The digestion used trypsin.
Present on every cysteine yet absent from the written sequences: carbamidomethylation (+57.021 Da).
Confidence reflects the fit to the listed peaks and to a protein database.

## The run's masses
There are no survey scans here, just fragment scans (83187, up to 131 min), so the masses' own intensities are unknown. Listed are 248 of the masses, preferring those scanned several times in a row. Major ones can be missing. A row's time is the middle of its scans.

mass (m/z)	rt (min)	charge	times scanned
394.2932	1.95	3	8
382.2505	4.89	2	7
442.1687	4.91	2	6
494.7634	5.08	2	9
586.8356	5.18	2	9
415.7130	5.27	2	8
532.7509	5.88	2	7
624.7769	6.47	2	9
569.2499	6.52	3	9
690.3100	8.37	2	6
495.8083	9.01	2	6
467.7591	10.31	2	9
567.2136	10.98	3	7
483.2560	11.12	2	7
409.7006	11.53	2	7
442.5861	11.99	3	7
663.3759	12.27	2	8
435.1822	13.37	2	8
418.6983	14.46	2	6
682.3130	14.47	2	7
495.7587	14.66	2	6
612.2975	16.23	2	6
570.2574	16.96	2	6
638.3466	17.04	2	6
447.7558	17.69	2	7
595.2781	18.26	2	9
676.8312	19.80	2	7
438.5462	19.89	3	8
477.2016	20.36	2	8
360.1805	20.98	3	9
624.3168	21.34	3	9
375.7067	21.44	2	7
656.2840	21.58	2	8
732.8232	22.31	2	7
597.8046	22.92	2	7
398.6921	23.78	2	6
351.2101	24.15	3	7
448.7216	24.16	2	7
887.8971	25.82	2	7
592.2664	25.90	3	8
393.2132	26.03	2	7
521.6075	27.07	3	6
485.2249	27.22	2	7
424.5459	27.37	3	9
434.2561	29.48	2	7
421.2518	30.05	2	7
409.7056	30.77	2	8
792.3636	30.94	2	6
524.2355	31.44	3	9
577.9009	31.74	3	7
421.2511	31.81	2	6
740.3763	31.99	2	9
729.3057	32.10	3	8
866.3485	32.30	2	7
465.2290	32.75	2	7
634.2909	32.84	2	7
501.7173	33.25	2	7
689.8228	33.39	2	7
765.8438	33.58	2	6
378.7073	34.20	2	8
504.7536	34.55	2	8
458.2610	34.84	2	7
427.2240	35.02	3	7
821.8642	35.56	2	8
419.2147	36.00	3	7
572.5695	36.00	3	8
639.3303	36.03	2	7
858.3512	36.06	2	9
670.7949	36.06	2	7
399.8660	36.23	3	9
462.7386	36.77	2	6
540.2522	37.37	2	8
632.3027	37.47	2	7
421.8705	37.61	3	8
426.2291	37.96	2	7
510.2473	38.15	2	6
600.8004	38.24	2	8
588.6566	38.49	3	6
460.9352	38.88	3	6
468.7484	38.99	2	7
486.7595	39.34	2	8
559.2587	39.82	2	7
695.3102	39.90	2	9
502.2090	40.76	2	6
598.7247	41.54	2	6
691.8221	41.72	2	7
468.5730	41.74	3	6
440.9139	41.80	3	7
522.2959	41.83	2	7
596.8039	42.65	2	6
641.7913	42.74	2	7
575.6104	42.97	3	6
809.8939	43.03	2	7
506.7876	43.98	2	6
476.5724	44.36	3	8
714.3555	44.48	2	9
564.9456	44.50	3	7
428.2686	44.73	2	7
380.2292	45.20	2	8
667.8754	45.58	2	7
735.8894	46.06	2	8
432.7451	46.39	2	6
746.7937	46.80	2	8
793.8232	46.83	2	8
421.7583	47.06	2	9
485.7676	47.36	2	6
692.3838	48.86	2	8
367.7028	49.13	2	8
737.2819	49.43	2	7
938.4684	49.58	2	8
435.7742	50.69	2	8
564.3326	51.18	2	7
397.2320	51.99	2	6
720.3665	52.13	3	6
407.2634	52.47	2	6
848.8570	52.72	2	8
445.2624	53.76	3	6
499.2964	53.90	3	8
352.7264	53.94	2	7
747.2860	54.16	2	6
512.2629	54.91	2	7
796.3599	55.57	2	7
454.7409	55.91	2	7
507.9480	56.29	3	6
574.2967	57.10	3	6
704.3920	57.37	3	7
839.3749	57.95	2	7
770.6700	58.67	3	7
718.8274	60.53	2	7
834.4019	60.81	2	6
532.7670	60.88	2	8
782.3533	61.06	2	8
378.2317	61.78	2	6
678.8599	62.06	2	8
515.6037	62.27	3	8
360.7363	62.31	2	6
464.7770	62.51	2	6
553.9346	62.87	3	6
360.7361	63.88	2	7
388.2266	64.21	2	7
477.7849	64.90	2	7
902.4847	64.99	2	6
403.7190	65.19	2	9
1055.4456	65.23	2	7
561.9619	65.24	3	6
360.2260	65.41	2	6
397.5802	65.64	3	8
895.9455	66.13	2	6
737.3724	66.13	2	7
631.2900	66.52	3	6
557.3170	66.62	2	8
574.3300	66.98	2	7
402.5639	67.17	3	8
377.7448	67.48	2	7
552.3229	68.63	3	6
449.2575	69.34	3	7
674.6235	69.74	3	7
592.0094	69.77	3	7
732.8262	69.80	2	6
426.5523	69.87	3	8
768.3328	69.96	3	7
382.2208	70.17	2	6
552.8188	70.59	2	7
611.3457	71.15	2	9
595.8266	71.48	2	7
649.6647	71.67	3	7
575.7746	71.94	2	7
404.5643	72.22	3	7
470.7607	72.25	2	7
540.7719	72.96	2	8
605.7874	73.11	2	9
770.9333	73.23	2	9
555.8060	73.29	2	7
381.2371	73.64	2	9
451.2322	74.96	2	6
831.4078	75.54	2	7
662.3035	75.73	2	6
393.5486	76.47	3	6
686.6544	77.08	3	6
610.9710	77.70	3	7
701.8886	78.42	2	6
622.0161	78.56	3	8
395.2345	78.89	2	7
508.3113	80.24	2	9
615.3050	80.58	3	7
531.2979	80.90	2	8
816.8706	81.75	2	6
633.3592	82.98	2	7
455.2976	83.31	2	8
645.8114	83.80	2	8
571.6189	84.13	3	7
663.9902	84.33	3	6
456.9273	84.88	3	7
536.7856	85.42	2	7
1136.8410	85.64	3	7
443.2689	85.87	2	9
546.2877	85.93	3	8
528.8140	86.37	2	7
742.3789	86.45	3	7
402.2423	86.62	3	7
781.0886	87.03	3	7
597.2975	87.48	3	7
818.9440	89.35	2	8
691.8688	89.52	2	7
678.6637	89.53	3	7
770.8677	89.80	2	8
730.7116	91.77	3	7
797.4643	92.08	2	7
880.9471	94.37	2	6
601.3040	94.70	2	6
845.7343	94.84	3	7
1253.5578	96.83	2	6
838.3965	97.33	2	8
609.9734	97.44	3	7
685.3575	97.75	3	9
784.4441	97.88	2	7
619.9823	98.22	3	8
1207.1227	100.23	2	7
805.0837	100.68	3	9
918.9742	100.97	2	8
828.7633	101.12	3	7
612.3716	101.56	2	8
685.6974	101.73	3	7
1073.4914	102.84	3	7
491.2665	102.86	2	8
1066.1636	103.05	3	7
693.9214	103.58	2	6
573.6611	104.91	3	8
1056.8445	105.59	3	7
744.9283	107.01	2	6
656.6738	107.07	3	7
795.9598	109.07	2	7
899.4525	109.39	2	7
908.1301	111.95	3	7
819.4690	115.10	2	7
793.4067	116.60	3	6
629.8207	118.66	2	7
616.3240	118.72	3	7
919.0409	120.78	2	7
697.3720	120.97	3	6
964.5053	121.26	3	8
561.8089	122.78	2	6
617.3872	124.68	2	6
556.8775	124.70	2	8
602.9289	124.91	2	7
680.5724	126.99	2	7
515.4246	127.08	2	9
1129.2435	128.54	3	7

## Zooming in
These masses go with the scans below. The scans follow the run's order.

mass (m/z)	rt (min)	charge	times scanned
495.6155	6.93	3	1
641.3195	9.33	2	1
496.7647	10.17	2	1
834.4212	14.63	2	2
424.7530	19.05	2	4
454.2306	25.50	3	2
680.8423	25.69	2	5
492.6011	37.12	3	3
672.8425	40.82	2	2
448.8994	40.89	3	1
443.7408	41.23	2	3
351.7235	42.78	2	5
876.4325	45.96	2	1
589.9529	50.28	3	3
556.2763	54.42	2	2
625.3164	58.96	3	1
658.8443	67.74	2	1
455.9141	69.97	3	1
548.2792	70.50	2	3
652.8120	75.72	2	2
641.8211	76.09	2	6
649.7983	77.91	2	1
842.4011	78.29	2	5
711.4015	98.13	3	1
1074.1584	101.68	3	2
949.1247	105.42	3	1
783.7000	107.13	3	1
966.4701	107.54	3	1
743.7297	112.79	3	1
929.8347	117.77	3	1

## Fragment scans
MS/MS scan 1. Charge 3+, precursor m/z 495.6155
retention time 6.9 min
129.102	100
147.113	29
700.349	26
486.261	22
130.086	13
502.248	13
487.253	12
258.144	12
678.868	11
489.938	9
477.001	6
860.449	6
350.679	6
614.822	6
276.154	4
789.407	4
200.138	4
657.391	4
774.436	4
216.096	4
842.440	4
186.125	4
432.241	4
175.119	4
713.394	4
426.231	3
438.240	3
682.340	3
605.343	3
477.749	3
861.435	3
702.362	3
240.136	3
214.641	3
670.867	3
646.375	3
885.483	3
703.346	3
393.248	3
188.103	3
Peak annotations: 147.113 (y1), 276.154 (y2), 502.248 (y4), 700.349 (y6), 350.679 (y6(2+)), 614.822 (y11(2+)), 678.868 (y12(2+)), 129.102 (b2(2+)), 657.391 (b6), 393.248 (b7(2+)), 605.343 (b11(2+)), 130.086 (y1-NH3), 258.144 (y2-H2O), 682.340 (y6-H2O), 489.938 (precursor-NH3(3+))
Matches:
1. KKVEATKPTPEEK 95%

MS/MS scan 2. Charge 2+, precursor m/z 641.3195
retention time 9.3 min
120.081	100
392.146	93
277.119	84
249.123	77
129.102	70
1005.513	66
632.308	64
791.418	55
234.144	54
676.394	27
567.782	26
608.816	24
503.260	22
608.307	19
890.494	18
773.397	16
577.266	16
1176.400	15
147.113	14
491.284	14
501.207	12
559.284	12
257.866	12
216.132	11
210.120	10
Peak annotations: 147.113 (y1), 234.144 (y2), 491.284 (y4), 676.394 (y6), 791.418 (y7), 890.494 (y8), 1005.513 (y9), 503.260 (y9(2+)), 567.782 (y10(2+)), 277.119 (b2), 392.146 (b3), 129.102 (y1-H2O), 216.132 (y2-H2O), 773.397 (y7-H2O), 249.123 (a2), 632.308 (precursor-H2O(2+)), 120.081 (imm F)
Matches:
1. FEDVDGKKESK 99%

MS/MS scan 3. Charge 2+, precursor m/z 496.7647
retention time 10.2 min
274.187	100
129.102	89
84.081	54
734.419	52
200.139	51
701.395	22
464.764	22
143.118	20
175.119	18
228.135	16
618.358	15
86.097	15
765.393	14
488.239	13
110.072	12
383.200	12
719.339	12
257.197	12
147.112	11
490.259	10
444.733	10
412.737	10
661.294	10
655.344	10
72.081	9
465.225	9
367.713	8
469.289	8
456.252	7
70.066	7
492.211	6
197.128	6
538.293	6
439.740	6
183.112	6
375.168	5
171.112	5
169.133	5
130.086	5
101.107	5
Peak annotations: 175.119 (y1), 274.187 (y2), 490.259 (y4), 618.358 (y5), 765.393 (y6), 383.200 (y6(2+)), 439.740 (y7(2+)), 228.135 (b2), 375.168 (b3), 719.339 (b6), 701.395 (y6-CH4SO), 655.344 (b6-CH4SO), 200.139 (a2), 464.764 (precursor-CH4SO(2+)), 492.211 (internal M(+15.99)KTD), 72.081 (imm V), 84.081 (imm K-NH3), 86.097 (imm L/I), 101.107 (imm K)
Matches:
1. NIM(+15.99)KTDVR 99%

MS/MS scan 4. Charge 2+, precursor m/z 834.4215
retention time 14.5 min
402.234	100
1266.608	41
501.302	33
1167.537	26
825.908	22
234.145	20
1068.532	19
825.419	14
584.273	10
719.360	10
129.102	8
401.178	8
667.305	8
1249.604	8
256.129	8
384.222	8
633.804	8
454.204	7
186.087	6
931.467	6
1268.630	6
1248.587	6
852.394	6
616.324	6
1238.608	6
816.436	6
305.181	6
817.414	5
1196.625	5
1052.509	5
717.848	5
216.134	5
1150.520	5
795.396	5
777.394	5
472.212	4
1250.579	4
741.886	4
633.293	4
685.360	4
Peak annotations: 234.145 (y2), 305.181 (y3), 402.234 (y4), 501.302 (y5), 616.324 (y6), 816.436 (y8), 931.467 (y9), 1068.532 (y10), 1196.625 (y11), 741.886 (y14(2+)), 777.394 (y15(2+)), 186.087 (b2), 401.178 (b4), 472.212 (b5), 852.394 (b8), 1052.509 (b10), 1167.537 (b11), 584.273 (b11(2+)), 1266.608 (b12), 633.804 (b12(2+)), 717.848 (b14(2+)), 129.102 (y1-H2O), 216.134 (y2-H2O), 384.222 (y4-H2O), 454.204 (b5-H2O), 719.360 (b7-H2O), 1150.520 (b11-NH3), 1248.587 (b12-H2O), 1238.608 (a12), 825.419 (precursor-H2O(2+)), 825.908 (precursor-NH3(2+)), 256.129 (internal PAS)
Matches:
1. NANTAKHDTVDVPASK 99%

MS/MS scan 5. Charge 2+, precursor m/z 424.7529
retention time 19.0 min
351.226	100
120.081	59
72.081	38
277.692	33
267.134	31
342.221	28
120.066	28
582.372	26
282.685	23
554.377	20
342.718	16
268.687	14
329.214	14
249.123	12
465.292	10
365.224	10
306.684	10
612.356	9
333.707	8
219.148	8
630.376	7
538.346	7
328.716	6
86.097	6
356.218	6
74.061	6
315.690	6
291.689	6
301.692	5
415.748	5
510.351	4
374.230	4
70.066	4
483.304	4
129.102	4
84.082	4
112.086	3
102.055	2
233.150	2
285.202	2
Peak annotations: 120.066 (y1), 267.134 (y2), 285.202 (b2), 483.304 (b4), 582.372 (b5), 291.689 (b5(2+)), 365.224 (b6(2+)), 102.055 (y1-H2O), 249.123 (y2-H2O), 465.292 (b4-H2O), 233.150 (b4-H2O(2+)), 282.685 (b5-H2O(2+)), 356.218 (b6-H2O(2+)), 554.377 (a5), 415.748 (precursor-H2O(2+)), 70.066 (imm P), 72.081 (imm V), 74.061 (imm T), 84.082 (imm K-NH3), 112.086 (imm R-NH3), 120.081 (imm F)
Matches:
1. RKPTVFT 90%

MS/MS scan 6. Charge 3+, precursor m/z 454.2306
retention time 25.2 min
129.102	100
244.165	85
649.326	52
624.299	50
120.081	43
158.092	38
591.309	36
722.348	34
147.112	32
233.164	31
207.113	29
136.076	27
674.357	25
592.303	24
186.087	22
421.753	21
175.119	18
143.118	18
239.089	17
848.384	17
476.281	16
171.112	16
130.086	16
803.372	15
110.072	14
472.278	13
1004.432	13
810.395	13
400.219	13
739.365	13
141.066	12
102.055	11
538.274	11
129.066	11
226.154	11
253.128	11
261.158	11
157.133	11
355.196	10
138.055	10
Peak annotations: 147.112 (y1), 244.165 (y2), 472.278 (y4), 848.384 (y7), 538.274 (y9(2+)), 624.299 (y11(2+)), 171.112 (b2), 129.102 (y1-H2O), 130.086 (y1-NH3), 226.154 (y2-H2O), 355.196 (y3-H2O), 592.303 (y11-CH4SO(2+)), 143.118 (a2), 400.219 (internal GDKV), 102.055 (imm E)
Matches:
1. IGDKVM(+15.99)NDVEPK 99%

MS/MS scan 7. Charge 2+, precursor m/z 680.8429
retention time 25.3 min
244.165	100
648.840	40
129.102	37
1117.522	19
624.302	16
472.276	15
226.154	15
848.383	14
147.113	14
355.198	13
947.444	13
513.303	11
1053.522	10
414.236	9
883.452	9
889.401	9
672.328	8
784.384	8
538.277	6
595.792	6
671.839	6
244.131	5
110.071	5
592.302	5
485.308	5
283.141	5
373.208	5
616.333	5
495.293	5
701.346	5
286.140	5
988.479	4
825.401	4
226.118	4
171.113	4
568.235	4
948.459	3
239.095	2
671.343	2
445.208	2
The same neutral mass as scan 6, at another charge and at about the same time. The peaks in common include scan 6's b2, y1, y2, y4, y7, y9(2+) and y11(2+).
Peak annotations: 147.113 (y1), 244.165 (y2), 373.208 (y3), 472.276 (y4), 701.346 (y6), 848.383 (y7), 947.444 (y8), 538.277 (y9(2+)), 595.792 (y10(2+)), 624.302 (y11(2+)), 171.113 (b2), 286.140 (b3), 414.236 (b4), 513.303 (b5), 889.401 (b8), 445.208 (b8(2+)), 988.479 (b9), 1117.522 (b10), 129.102 (y1-H2O), 226.154 (y2-H2O), 355.198 (y3-H2O), 784.384 (y7-CH4SO), 883.452 (y8-CH4SO), 592.302 (y11-CH4SO(2+)), 495.293 (b5-H2O), 1053.522 (b10-CH4SO), 485.308 (a5), 648.840 (precursor-CH4SO(2+)), 671.839 (precursor-H2O(2+)), 672.328 (precursor-NH3(2+)), 244.131 (internal DK)
Matches:
1. IGDKVM(+15.99)NDVEPK 99%

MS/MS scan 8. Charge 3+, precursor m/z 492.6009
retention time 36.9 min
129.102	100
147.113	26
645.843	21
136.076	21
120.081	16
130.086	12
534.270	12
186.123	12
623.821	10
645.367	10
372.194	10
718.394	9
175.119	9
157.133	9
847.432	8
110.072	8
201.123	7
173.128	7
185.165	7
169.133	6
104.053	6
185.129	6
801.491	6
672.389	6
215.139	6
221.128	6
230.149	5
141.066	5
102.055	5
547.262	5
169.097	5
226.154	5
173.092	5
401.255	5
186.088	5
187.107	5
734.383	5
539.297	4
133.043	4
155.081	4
Peak annotations: no assignments
Matches: no reliable match

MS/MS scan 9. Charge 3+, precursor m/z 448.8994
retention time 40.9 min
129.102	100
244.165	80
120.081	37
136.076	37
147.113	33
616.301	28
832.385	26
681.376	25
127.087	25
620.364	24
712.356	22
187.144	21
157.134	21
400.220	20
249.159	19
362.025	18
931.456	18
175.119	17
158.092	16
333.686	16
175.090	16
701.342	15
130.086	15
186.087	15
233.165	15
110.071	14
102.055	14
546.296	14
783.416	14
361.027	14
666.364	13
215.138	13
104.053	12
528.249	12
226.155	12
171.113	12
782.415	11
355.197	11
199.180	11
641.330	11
Relative to scan 6, the neutral mass is about 15.99 Da lighter. Shared peaks include that scan's b2, y1 and y2. Moved by the same mass, divided by the ion's charge: that scan's y7 to 832.385, y11(2+) to 616.301.
Peak annotations: 147.113 (y1), 244.165 (y2), 701.342 (y6), 832.385 (y7), 931.456 (y8), 616.301 (y11(2+)), 171.113 (b2), 129.102 (y1-H2O), 130.086 (y1-NH3), 226.155 (y2-H2O), 355.197 (y3-H2O), 400.220 (internal GDKV), 102.055 (imm E), 104.053 (imm M)
Matches:
1. IGDKVMNDVEPK 99%

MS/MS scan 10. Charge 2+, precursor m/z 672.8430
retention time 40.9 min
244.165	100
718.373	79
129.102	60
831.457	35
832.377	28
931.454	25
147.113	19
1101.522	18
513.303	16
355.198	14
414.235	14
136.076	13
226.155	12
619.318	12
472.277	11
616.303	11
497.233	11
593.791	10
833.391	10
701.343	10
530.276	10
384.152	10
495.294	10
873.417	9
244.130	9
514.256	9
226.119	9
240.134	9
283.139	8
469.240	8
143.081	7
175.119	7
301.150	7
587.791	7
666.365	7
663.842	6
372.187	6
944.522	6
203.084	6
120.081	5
The same neutral mass as scan 9, at another charge and at about the same time. Shared peaks include scan 9's y1, y2, y6, y7, y8 and y11(2+).
Peak annotations: 147.113 (y1), 244.165 (y2), 472.277 (y4), 701.343 (y6), 832.377 (y7), 931.454 (y8), 530.276 (y9(2+)), 587.791 (y10(2+)), 616.303 (y11(2+)), 414.235 (b4), 513.303 (b5), 873.417 (b8), 1101.522 (b10), 129.102 (y1-H2O), 226.155 (y2-H2O), 355.198 (y3-H2O), 495.294 (b5-H2O), 663.842 (precursor-H2O(2+)), 244.130 (internal DK), 301.150 (internal GDK)
Matches:
1. IGDKVMNDVEPK 99%

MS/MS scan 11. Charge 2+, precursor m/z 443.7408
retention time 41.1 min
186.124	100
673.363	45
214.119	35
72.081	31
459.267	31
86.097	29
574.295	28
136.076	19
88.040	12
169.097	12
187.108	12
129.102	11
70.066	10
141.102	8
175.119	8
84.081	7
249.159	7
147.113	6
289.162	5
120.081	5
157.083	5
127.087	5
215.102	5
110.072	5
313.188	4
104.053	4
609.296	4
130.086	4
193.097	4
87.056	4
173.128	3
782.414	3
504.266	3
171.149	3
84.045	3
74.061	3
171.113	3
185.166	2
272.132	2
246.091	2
Peak annotations: 175.119 (y1), 289.162 (y3), 459.267 (y5), 574.295 (y6), 673.363 (y7), 214.119 (b2), 313.188 (b3), 272.132 (y3-NH3), 87.056 (a1), 186.124 (a2), 171.113 (internal GL), 187.108 (internal VD-CO), 215.102 (internal VD), 72.081 (imm V), 86.097 (imm L/I), 88.040 (imm D)
Matches:
1. NVVDGLGGR 99%

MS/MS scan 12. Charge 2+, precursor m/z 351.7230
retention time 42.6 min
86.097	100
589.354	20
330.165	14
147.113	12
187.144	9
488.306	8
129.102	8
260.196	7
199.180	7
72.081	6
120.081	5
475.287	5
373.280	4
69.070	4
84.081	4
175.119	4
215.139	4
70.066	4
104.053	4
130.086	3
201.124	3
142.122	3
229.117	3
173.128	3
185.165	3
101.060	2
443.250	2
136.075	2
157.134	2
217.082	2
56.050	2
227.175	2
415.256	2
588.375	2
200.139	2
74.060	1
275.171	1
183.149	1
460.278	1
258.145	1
Peak annotations: no assignments
Matches: no confident match

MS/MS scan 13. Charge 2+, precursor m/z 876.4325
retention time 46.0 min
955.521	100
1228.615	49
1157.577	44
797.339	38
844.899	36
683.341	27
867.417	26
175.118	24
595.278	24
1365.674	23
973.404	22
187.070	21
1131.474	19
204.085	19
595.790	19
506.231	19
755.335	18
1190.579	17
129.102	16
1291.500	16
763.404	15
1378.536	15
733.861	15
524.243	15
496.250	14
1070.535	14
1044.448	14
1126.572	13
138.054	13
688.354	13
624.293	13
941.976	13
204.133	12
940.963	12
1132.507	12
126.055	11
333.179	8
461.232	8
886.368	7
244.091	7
Peak annotations: 175.118 (y1), 688.354 (y6), 955.521 (y9), 1070.535 (y10), 1157.577 (y11), 1228.615 (y12), 1365.674 (y13), 683.341 (y13(2+)), 733.861 (y14(2+)), 524.243 (b5), 595.278 (b6), 797.339 (b8), 506.231 (b5-H2O), 496.250 (a5), 867.417 (precursor-H2O(2+))
Matches:
1. SPTTHASDPAVAEELAR 99%
Apparently also in the isolation window: ADGESCSASMMYQEGK [z=2] - 187.070 (b2), 204.133 (y2), 244.091 (b3), 461.232 (y4), 624.293 (y5), 755.335 (y6), 973.404 (y8), 1044.448 (y9), 1131.474 (y10), 1291.500 (y11), 1378.536 (y12)

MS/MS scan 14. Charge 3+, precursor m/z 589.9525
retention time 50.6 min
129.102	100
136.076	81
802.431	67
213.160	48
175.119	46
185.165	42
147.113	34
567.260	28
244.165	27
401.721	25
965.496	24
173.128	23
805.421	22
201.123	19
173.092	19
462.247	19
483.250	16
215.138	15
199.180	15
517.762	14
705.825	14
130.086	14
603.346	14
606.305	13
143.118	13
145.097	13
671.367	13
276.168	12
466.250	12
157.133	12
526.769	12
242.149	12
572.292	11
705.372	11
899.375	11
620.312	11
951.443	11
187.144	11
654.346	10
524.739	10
Peak annotations: no assignments
Matches: unidentified

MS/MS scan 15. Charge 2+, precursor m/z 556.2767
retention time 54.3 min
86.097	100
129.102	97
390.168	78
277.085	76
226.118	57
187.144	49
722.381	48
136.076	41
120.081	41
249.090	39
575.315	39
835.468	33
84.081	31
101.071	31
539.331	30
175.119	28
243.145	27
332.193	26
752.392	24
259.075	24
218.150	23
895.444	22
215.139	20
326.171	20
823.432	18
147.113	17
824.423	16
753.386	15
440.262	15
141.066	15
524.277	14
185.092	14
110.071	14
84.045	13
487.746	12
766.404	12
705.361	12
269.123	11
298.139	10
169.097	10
Peak annotations: 218.150 (y2), 332.193 (y3), 575.315 (y6), 722.381 (y7), 835.468 (y8), 277.085 (b2), 390.168 (b3), 705.361 (y7-NH3), 259.075 (b2-H2O), 326.171 (b3-CH4SO), 249.090 (a2), 524.277 (precursor-CH4SO(2+)), 243.145 (internal NK), 84.045 (imm E-H2O), 84.081 (imm K-NH3), 86.097 (imm L/I), 120.081 (imm F)
Matches:
1. M(+15.99)ELFGSVNKA 99%

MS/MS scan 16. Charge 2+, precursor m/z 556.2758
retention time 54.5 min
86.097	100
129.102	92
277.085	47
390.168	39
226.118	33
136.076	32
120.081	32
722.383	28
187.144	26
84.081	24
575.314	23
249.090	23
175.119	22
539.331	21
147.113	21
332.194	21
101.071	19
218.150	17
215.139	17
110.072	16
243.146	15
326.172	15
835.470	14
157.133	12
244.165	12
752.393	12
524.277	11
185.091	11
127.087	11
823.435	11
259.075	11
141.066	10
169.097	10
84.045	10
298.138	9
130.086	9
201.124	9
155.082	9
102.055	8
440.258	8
The same precursor as scan 15 and at about the same time. Recurring here: scan 15's b2, b3, y2, y3, y6, y7 and y8.
Peak annotations: 218.150 (y2), 332.194 (y3), 575.314 (y6), 722.383 (y7), 835.470 (y8), 277.085 (b2), 390.168 (b3), 201.124 (y2-NH3), 259.075 (b2-H2O), 326.172 (b3-CH4SO), 249.090 (a2), 524.277 (precursor-CH4SO(2+)), 243.146 (internal NK), 84.045 (imm E-H2O), 84.081 (imm K-NH3), 86.097 (imm L/I), 102.055 (imm E), 120.081 (imm F)
Matches:
1. M(+15.99)ELFGSVNKA 99%

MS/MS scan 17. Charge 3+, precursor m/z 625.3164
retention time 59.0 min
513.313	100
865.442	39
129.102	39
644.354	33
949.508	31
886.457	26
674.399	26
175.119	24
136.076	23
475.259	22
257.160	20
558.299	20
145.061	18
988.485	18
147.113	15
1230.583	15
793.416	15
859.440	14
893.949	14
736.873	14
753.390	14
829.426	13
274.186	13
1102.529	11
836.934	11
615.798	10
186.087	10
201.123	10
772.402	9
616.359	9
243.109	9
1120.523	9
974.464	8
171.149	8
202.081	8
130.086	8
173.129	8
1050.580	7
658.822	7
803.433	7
Peak annotations: 147.113 (y1), 859.440 (y7), 988.485 (y8), 1102.529 (y9), 736.873 (y12(2+)), 772.402 (b7), 886.457 (b8), 129.102 (y1-H2O), 130.086 (y1-NH3), 136.076 (imm Y)
Matches:
1. AGSWKELNEVTDVYIK plus a sodium ion in place of a proton (+21.982 Da), site not determined 40%
2. none of these 60%

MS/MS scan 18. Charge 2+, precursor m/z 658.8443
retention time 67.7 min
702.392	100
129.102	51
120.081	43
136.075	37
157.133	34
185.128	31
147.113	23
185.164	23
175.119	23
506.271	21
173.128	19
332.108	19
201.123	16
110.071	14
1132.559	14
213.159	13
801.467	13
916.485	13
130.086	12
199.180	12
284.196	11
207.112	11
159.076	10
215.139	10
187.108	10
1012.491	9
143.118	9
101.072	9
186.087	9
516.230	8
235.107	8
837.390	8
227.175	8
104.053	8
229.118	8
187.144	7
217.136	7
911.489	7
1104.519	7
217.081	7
Peak annotations: 175.119 (y1), 506.271 (y4), 702.392 (y6), 801.467 (y7), 916.485 (y8), 1132.559 (y10), 185.128 (b2), 516.230 (b5), 157.133 (a2), 159.076 (internal AS), 207.112 (internal YA-CO), 217.081 (internal SE), 235.107 (internal YA), 332.108 (internal SED), 136.075 (imm Y)
Matches:
1. LASEDVPVPYAR 99%

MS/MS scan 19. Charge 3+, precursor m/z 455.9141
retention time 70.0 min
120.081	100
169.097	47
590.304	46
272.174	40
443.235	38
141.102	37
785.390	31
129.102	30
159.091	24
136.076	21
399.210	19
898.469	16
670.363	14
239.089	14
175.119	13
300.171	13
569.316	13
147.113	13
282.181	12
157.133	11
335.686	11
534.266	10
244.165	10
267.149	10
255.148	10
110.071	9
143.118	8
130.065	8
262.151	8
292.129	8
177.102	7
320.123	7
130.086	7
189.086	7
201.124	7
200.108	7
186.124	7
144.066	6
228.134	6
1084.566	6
Peak annotations: 175.119 (y1), 262.151 (y2), 399.210 (y3), 200.108 (y3(2+)), 569.316 (y5), 670.363 (y6), 335.686 (y6(2+)), 785.390 (y7), 898.469 (y8), 169.097 (b2), 282.181 (b3), 534.266 (y9-NH3(2+)), 141.102 (a2), 110.071 (imm H), 159.091 (imm W)
Matches:
1. PAIWIDTGIHSR 99%

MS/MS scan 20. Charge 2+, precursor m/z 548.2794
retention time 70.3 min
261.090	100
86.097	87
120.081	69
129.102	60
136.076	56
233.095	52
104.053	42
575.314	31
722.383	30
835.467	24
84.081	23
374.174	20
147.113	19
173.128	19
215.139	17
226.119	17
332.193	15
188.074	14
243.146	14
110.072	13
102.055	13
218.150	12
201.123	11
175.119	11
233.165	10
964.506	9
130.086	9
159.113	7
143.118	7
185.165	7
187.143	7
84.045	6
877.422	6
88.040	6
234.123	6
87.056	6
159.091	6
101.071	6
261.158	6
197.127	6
Relative to scan 16, the neutral mass is about 15.99 Da lighter. The peaks in common include scan 16's y2, y3, y6, y7 and y8. Moved by the same mass: scan 16's b2 to 261.090, b3 to 374.174.
Peak annotations: 218.150 (y2), 332.193 (y3), 575.314 (y6), 722.383 (y7), 835.467 (y8), 964.506 (y9), 261.090 (b2), 374.174 (b3), 201.123 (y2-NH3), 233.095 (a2), 233.165 (internal LF-CO), 243.146 (internal NK), 261.158 (internal LF), 84.045 (imm E-H2O), 84.081 (imm K-NH3), 86.097 (imm L/I), 87.056 (imm N), 102.055 (imm E), 104.053 (imm M), 120.081 (imm F)
Matches:
1. MELFGSVNKA 99%

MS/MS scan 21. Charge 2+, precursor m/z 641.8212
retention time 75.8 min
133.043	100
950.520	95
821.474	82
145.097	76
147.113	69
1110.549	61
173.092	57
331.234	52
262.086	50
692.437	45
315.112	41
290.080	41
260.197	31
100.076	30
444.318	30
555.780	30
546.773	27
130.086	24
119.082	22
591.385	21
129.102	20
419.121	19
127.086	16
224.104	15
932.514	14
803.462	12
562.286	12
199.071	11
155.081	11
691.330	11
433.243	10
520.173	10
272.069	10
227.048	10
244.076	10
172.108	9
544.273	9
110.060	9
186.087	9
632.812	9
Peak annotations: 147.113 (y1), 260.197 (y2), 331.234 (y3), 444.318 (y4), 591.385 (y5), 692.437 (y6), 821.474 (y7), 950.520 (y8), 1110.549 (y9), 555.780 (y9(2+)), 173.092 (b2), 129.102 (y1-H2O), 130.086 (y1-NH3), 803.462 (y7-H2O), 932.514 (y8-H2O), 546.773 (y9-H2O(2+)), 155.081 (b2-H2O), 315.112 (b3-H2O), 145.097 (a2), 632.812 (precursor-H2O(2+)), 244.076 (internal TC-H2O), 262.086 (internal TC), 272.069 (internal CE-H2O), 290.080 (internal CE), 419.121 (internal CEE), 433.243 (internal TFLA), 520.173 (internal TCEE), 133.043 (imm C(cam))
Matches:
1. ATCEETFLAIK 99%

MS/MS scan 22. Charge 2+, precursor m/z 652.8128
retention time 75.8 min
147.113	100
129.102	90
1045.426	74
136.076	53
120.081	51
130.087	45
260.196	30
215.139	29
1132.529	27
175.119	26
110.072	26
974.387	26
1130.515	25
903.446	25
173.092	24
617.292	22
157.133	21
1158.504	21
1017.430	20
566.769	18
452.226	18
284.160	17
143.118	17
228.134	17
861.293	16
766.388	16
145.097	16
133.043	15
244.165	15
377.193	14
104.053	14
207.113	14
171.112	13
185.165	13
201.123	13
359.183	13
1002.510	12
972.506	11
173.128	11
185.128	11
Compared with scan 21, this peptide measures about 21.98 Da heavier. Recurring here: scan 21's b2, y1 and y2. Moved by the same mass, divided by the ion's charge: that scan's y8 to 972.506, y9 to 1132.529, y9(2+) to 566.769.
Peak annotations: 147.113 (y1), 260.196 (y2), 972.506 (y8), 1132.529 (y9), 566.769 (y9(2+)), 617.292 (y10(2+)), 173.092 (b2), 861.293 (b7), 974.387 (b8), 1045.426 (b9), 1158.504 (b10), 129.102 (y1-H2O), 130.087 (y1-NH3), 145.097 (a2), 1017.430 (a9), 1130.515 (a10), 157.133 (internal LA-CO), 185.128 (internal LA), 120.081 (imm F), 133.043 (imm C(cam))
Matches:
1. ATCEETFLAIK, carrying a sodium ion in place of a proton (+21.982 Da) at an undetermined site 90%

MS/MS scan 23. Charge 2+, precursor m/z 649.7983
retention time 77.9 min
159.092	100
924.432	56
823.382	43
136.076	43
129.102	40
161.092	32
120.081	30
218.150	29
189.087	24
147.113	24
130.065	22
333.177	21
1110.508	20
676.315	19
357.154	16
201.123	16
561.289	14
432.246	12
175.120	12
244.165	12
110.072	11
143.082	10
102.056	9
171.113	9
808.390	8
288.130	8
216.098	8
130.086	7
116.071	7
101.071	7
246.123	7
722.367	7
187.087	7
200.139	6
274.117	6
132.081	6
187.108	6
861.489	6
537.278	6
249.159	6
Peak annotations: 147.113 (y1), 218.150 (y2), 333.177 (y3), 432.246 (y4), 561.289 (y5), 676.315 (y6), 823.382 (y7), 924.432 (y8), 1110.508 (y9), 189.087 (b2), 129.102 (y1-H2O), 130.086 (y1-NH3), 200.139 (y2-H2O), 201.123 (y2-NH3), 357.154 (b3-H2O), 161.092 (a2), 246.123 (internal SW-CO), 274.117 (internal SW), 102.056 (imm E), 120.081 (imm F), 159.092 (imm W)
Matches:
1. TSWTFDEVDAK 99%

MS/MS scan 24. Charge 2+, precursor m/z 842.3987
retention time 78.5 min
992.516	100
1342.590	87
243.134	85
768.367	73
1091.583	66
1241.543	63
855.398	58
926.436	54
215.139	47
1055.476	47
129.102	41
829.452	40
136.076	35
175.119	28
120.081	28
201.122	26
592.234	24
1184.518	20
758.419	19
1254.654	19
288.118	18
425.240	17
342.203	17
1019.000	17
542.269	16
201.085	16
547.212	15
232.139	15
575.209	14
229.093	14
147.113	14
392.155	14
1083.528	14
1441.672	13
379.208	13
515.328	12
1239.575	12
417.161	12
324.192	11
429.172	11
Peak annotations: 175.119 (y1), 232.139 (y2), 379.208 (y3), 542.269 (y4), 768.367 (y6), 855.398 (y7), 926.436 (y8), 1055.476 (y9), 1184.518 (y10), 1241.543 (y11), 1342.590 (y12), 1441.672 (y13), 243.134 (b2), 342.203 (b3), 324.192 (b3-H2O), 425.240 (b4-H2O), 215.139 (a2), 201.085 (internal EA), 201.122 (internal VT), 288.118 (internal TGE), 417.161 (internal TGEE), 120.081 (imm F), 136.076 (imm Y)
Matches:
1. ELVTGEEASPEYFGR 99%

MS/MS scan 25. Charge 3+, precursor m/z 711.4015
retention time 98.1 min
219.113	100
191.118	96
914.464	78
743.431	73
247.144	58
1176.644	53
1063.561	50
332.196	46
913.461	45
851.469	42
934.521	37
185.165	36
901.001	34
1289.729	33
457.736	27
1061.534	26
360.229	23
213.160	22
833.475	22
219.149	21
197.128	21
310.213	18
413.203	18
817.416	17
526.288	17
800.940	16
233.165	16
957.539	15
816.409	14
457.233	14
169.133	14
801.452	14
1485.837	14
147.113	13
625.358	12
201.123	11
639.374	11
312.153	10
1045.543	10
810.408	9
Peak annotations: 147.113 (y1), 833.475 (y8), 934.521 (y9), 1063.561 (y10), 1176.644 (y11), 1289.729 (y12), 1485.837 (y14), 743.431 (y14(2+)), 800.940 (y15(2+)), 851.469 (y16(2+)), 901.001 (y17(2+)), 957.539 (y18(2+)), 219.113 (b2), 332.196 (b3), 1045.543 (y10-H2O), 191.118 (a2), 169.133 (internal PV-CO), 185.165 (internal IV-CO), 197.128 (internal PV), 201.123 (internal VT), 213.160 (internal IV), 310.213 (internal PVL), 312.153 (internal DPV), 360.229 (internal FIV), 413.203 (internal VTDP)
Matches:
1. AFIVTDPVLLETGTAEKVTK 99%

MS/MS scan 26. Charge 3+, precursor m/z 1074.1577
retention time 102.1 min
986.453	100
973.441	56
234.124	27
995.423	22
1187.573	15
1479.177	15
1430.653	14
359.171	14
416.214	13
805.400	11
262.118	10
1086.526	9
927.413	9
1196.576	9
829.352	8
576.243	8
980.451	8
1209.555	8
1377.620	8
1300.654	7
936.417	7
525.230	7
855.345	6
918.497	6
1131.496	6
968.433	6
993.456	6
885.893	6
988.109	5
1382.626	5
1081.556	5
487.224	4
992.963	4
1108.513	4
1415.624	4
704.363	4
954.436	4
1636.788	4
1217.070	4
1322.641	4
Peak annotations: 704.363 (y7), 805.400 (y8), 918.497 (y9), 1081.556 (y10), 1196.576 (y11), 1636.788 (y15), 1415.624 (y26(2+)), 1131.496 (b11), 954.436 (y18-H2O(2+))
Matches:
1. SNTSGTTYGYVYSSDPETLDYITSNTGPTK picked at isotope +1 90%

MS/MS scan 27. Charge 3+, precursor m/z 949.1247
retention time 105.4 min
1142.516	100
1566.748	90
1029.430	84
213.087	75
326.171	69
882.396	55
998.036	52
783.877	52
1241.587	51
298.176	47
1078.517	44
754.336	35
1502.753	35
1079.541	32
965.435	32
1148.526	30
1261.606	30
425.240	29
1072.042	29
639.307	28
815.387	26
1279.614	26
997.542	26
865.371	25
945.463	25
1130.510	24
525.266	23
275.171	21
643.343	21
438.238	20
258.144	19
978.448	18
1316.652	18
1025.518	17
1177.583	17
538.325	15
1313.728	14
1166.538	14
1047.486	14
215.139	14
Peak annotations: 275.171 (y2), 438.238 (y3), 525.266 (y4), 639.307 (y5), 754.336 (y6), 882.396 (y7), 1029.430 (y8), 1142.516 (y9), 1241.587 (y10), 1566.748 (y13), 783.877 (y13(2+)), 215.139 (b2), 643.343 (b7), 815.387 (b9), 978.448 (b10), 1166.538 (b12), 1279.614 (b13), 258.144 (y2-NH3), 865.371 (y7-NH3), 965.435 (y8-CH4SO), 1078.517 (y9-CH4SO), 1177.583 (y10-CH4SO), 1502.753 (y13-CH4SO), 298.176 (b3-H2O), 1047.486 (b11-H2O), 1148.526 (b12-H2O), 1261.606 (b13-H2O), 213.087 (internal PD), 326.171 (internal LPD), 425.240 (internal PDIV), 538.325 (internal PDIVL)
Matches:
1. LTTAANAGDYSTLPDIVLM(+15.99)QDNSYQK 99%

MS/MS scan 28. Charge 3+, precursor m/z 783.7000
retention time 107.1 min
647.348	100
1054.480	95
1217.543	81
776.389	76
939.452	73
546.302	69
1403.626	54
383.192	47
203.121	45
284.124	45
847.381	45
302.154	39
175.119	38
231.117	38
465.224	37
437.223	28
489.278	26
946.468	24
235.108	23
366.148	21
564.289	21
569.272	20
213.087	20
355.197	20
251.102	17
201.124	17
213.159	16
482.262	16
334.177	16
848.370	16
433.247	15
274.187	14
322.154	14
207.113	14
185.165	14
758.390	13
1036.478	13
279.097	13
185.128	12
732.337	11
Peak annotations: 175.119 (y1), 274.187 (y2), 489.278 (y4), 546.302 (y5), 647.348 (y6), 776.389 (y7), 939.452 (y8), 1054.480 (y9), 1217.543 (y10), 1403.626 (y11), 231.117 (b2), 302.154 (b3), 564.289 (b5), 946.468 (b9), 1036.478 (y9-H2O), 203.121 (a2), 207.113 (internal AY-CO), 213.087 (internal PD), 235.108 (internal AY), 251.102 (internal YD-CO), 279.097 (internal YD), 284.124 (internal PDA), 334.177 (internal AYV), 366.148 (internal MAY), 383.192 (internal VPDA), 569.272 (internal PDAVW), 732.337 (internal PDAVWY)
Matches:
1. VMAYVPDAVWYDYETGSQVR 99%

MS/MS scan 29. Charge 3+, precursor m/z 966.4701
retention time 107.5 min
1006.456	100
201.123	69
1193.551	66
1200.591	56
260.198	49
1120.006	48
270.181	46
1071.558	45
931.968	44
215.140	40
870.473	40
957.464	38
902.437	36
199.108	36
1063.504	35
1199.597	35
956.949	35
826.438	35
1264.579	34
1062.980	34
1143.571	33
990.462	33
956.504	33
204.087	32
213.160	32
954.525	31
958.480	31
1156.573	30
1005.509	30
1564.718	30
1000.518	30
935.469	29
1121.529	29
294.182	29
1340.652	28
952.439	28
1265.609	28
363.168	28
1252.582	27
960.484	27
Peak annotations: 1000.518 (y8), 931.968 (y16(2+)), 1005.509 (y17(2+)), 1264.579 (y23(2+)), 213.160 (b2), 270.181 (b3), 960.484 (precursor-NH3(3+))
Matches:
1. VLGVGDASGMFPIDPTTHTYETAFIEK picked at isotope +1 60%
2. none of these 40%

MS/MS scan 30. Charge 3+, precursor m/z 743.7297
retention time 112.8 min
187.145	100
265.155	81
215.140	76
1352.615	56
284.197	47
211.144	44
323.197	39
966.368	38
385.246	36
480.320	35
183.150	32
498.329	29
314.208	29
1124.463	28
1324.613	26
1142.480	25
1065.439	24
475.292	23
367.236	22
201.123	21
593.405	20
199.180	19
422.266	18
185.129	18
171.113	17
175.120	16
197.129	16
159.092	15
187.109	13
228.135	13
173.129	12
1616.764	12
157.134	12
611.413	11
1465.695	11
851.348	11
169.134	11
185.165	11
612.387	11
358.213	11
Peak annotations: 265.155 (y2), 475.292 (y4), 1616.764 (y14), 215.140 (b2), 314.208 (b3), 385.246 (b4), 498.329 (b5), 611.413 (b6), 197.129 (b2-H2O), 367.236 (b4-H2O), 480.320 (b5-H2O), 593.405 (b6-H2O), 187.145 (a2), 157.134 (internal AL-CO), 171.113 (internal VA), 183.150 (internal LP-CO), 185.129 (internal AL), 211.144 (internal LP), 284.197 (internal IVA), 358.213 (internal PLF)
Matches:
1. TIVALLPDSGDRYYSTPLFV picked at isotope +2 90%

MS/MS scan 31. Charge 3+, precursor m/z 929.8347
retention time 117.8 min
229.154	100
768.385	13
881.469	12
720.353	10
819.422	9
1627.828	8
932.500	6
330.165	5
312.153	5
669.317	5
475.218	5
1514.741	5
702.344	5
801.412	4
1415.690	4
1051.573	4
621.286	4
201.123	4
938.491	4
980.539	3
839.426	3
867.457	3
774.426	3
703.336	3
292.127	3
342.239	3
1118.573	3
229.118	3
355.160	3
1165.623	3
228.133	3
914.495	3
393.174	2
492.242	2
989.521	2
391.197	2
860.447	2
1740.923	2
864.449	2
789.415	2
Peak annotations: 229.154 (y2), 342.239 (y3), 229.118 (b2), 330.165 (b3), 621.286 (b5), 720.353 (b6), 819.422 (b7), 932.500 (b8), 989.521 (b9), 1118.573 (b10), 312.153 (b3-H2O), 475.218 (b4-H2O), 702.344 (b6-H2O), 801.412 (b7-H2O), 914.495 (b8-H2O), 201.123 (a2), 228.133 (internal QV), 292.127 (internal YQ), 355.160 (internal PEQ), 391.197 (internal YQV), 393.174 (internal TYQ), 492.242 (internal TYQV)
Matches:
1. DLTYQVVLGEYNLAVKEGPEQVIPI 90%

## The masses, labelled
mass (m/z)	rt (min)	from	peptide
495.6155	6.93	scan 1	KKVEATKPTPEEK
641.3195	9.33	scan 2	FEDVDGKKESK
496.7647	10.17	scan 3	NIM(+15.99)KTDVR
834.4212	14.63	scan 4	NANTAKHDTVDVPASK
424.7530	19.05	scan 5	RKPTVFT
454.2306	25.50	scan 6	IGDKVM(+15.99)NDVEPK
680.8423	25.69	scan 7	IGDKVM(+15.99)NDVEPK
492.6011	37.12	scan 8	not assigned
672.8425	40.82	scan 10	IGDKVMNDVEPK
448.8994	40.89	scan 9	IGDKVMNDVEPK
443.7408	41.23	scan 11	NVVDGLGGR
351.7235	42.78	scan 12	not assigned
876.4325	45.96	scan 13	SPTTHASDPAVAEELAR
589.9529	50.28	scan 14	not assigned
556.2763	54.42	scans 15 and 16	M(+15.99)ELFGSVNKA
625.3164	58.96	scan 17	AGSWKELNEVTDVYIK and a sodium ion in place of a proton (+21.982 Da), position not fixed by the fragments (only a guess)
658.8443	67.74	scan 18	LASEDVPVPYAR
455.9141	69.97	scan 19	PAIWIDTGIHSR
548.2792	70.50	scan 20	MELFGSVNKA
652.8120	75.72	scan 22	ATCEETFLAIK with a sodium ion in place of a proton (+21.982 Da); the site is not settled
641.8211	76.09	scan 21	ATCEETFLAIK
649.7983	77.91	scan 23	TSWTFDEVDAK
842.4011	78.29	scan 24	ELVTGEEASPEYFGR
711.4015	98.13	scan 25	AFIVTDPVLLETGTAEKVTK
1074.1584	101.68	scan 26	SNTSGTTYGYVYSSDPETLDYITSNTGPTK picked at isotope +1
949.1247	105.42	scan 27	LTTAANAGDYSTLPDIVLM(+15.99)QDNSYQK
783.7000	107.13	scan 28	VMAYVPDAVWYDYETGSQVR
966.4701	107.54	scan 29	VLGVGDASGMFPIDPTTHTYETAFIEK picked at isotope +1 (uncertain)
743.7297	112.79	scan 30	TIVALLPDSGDRYYSTPLFV picked at isotope +2
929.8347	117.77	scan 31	DLTYQVVLGEYNLAVKEGPEQVIPI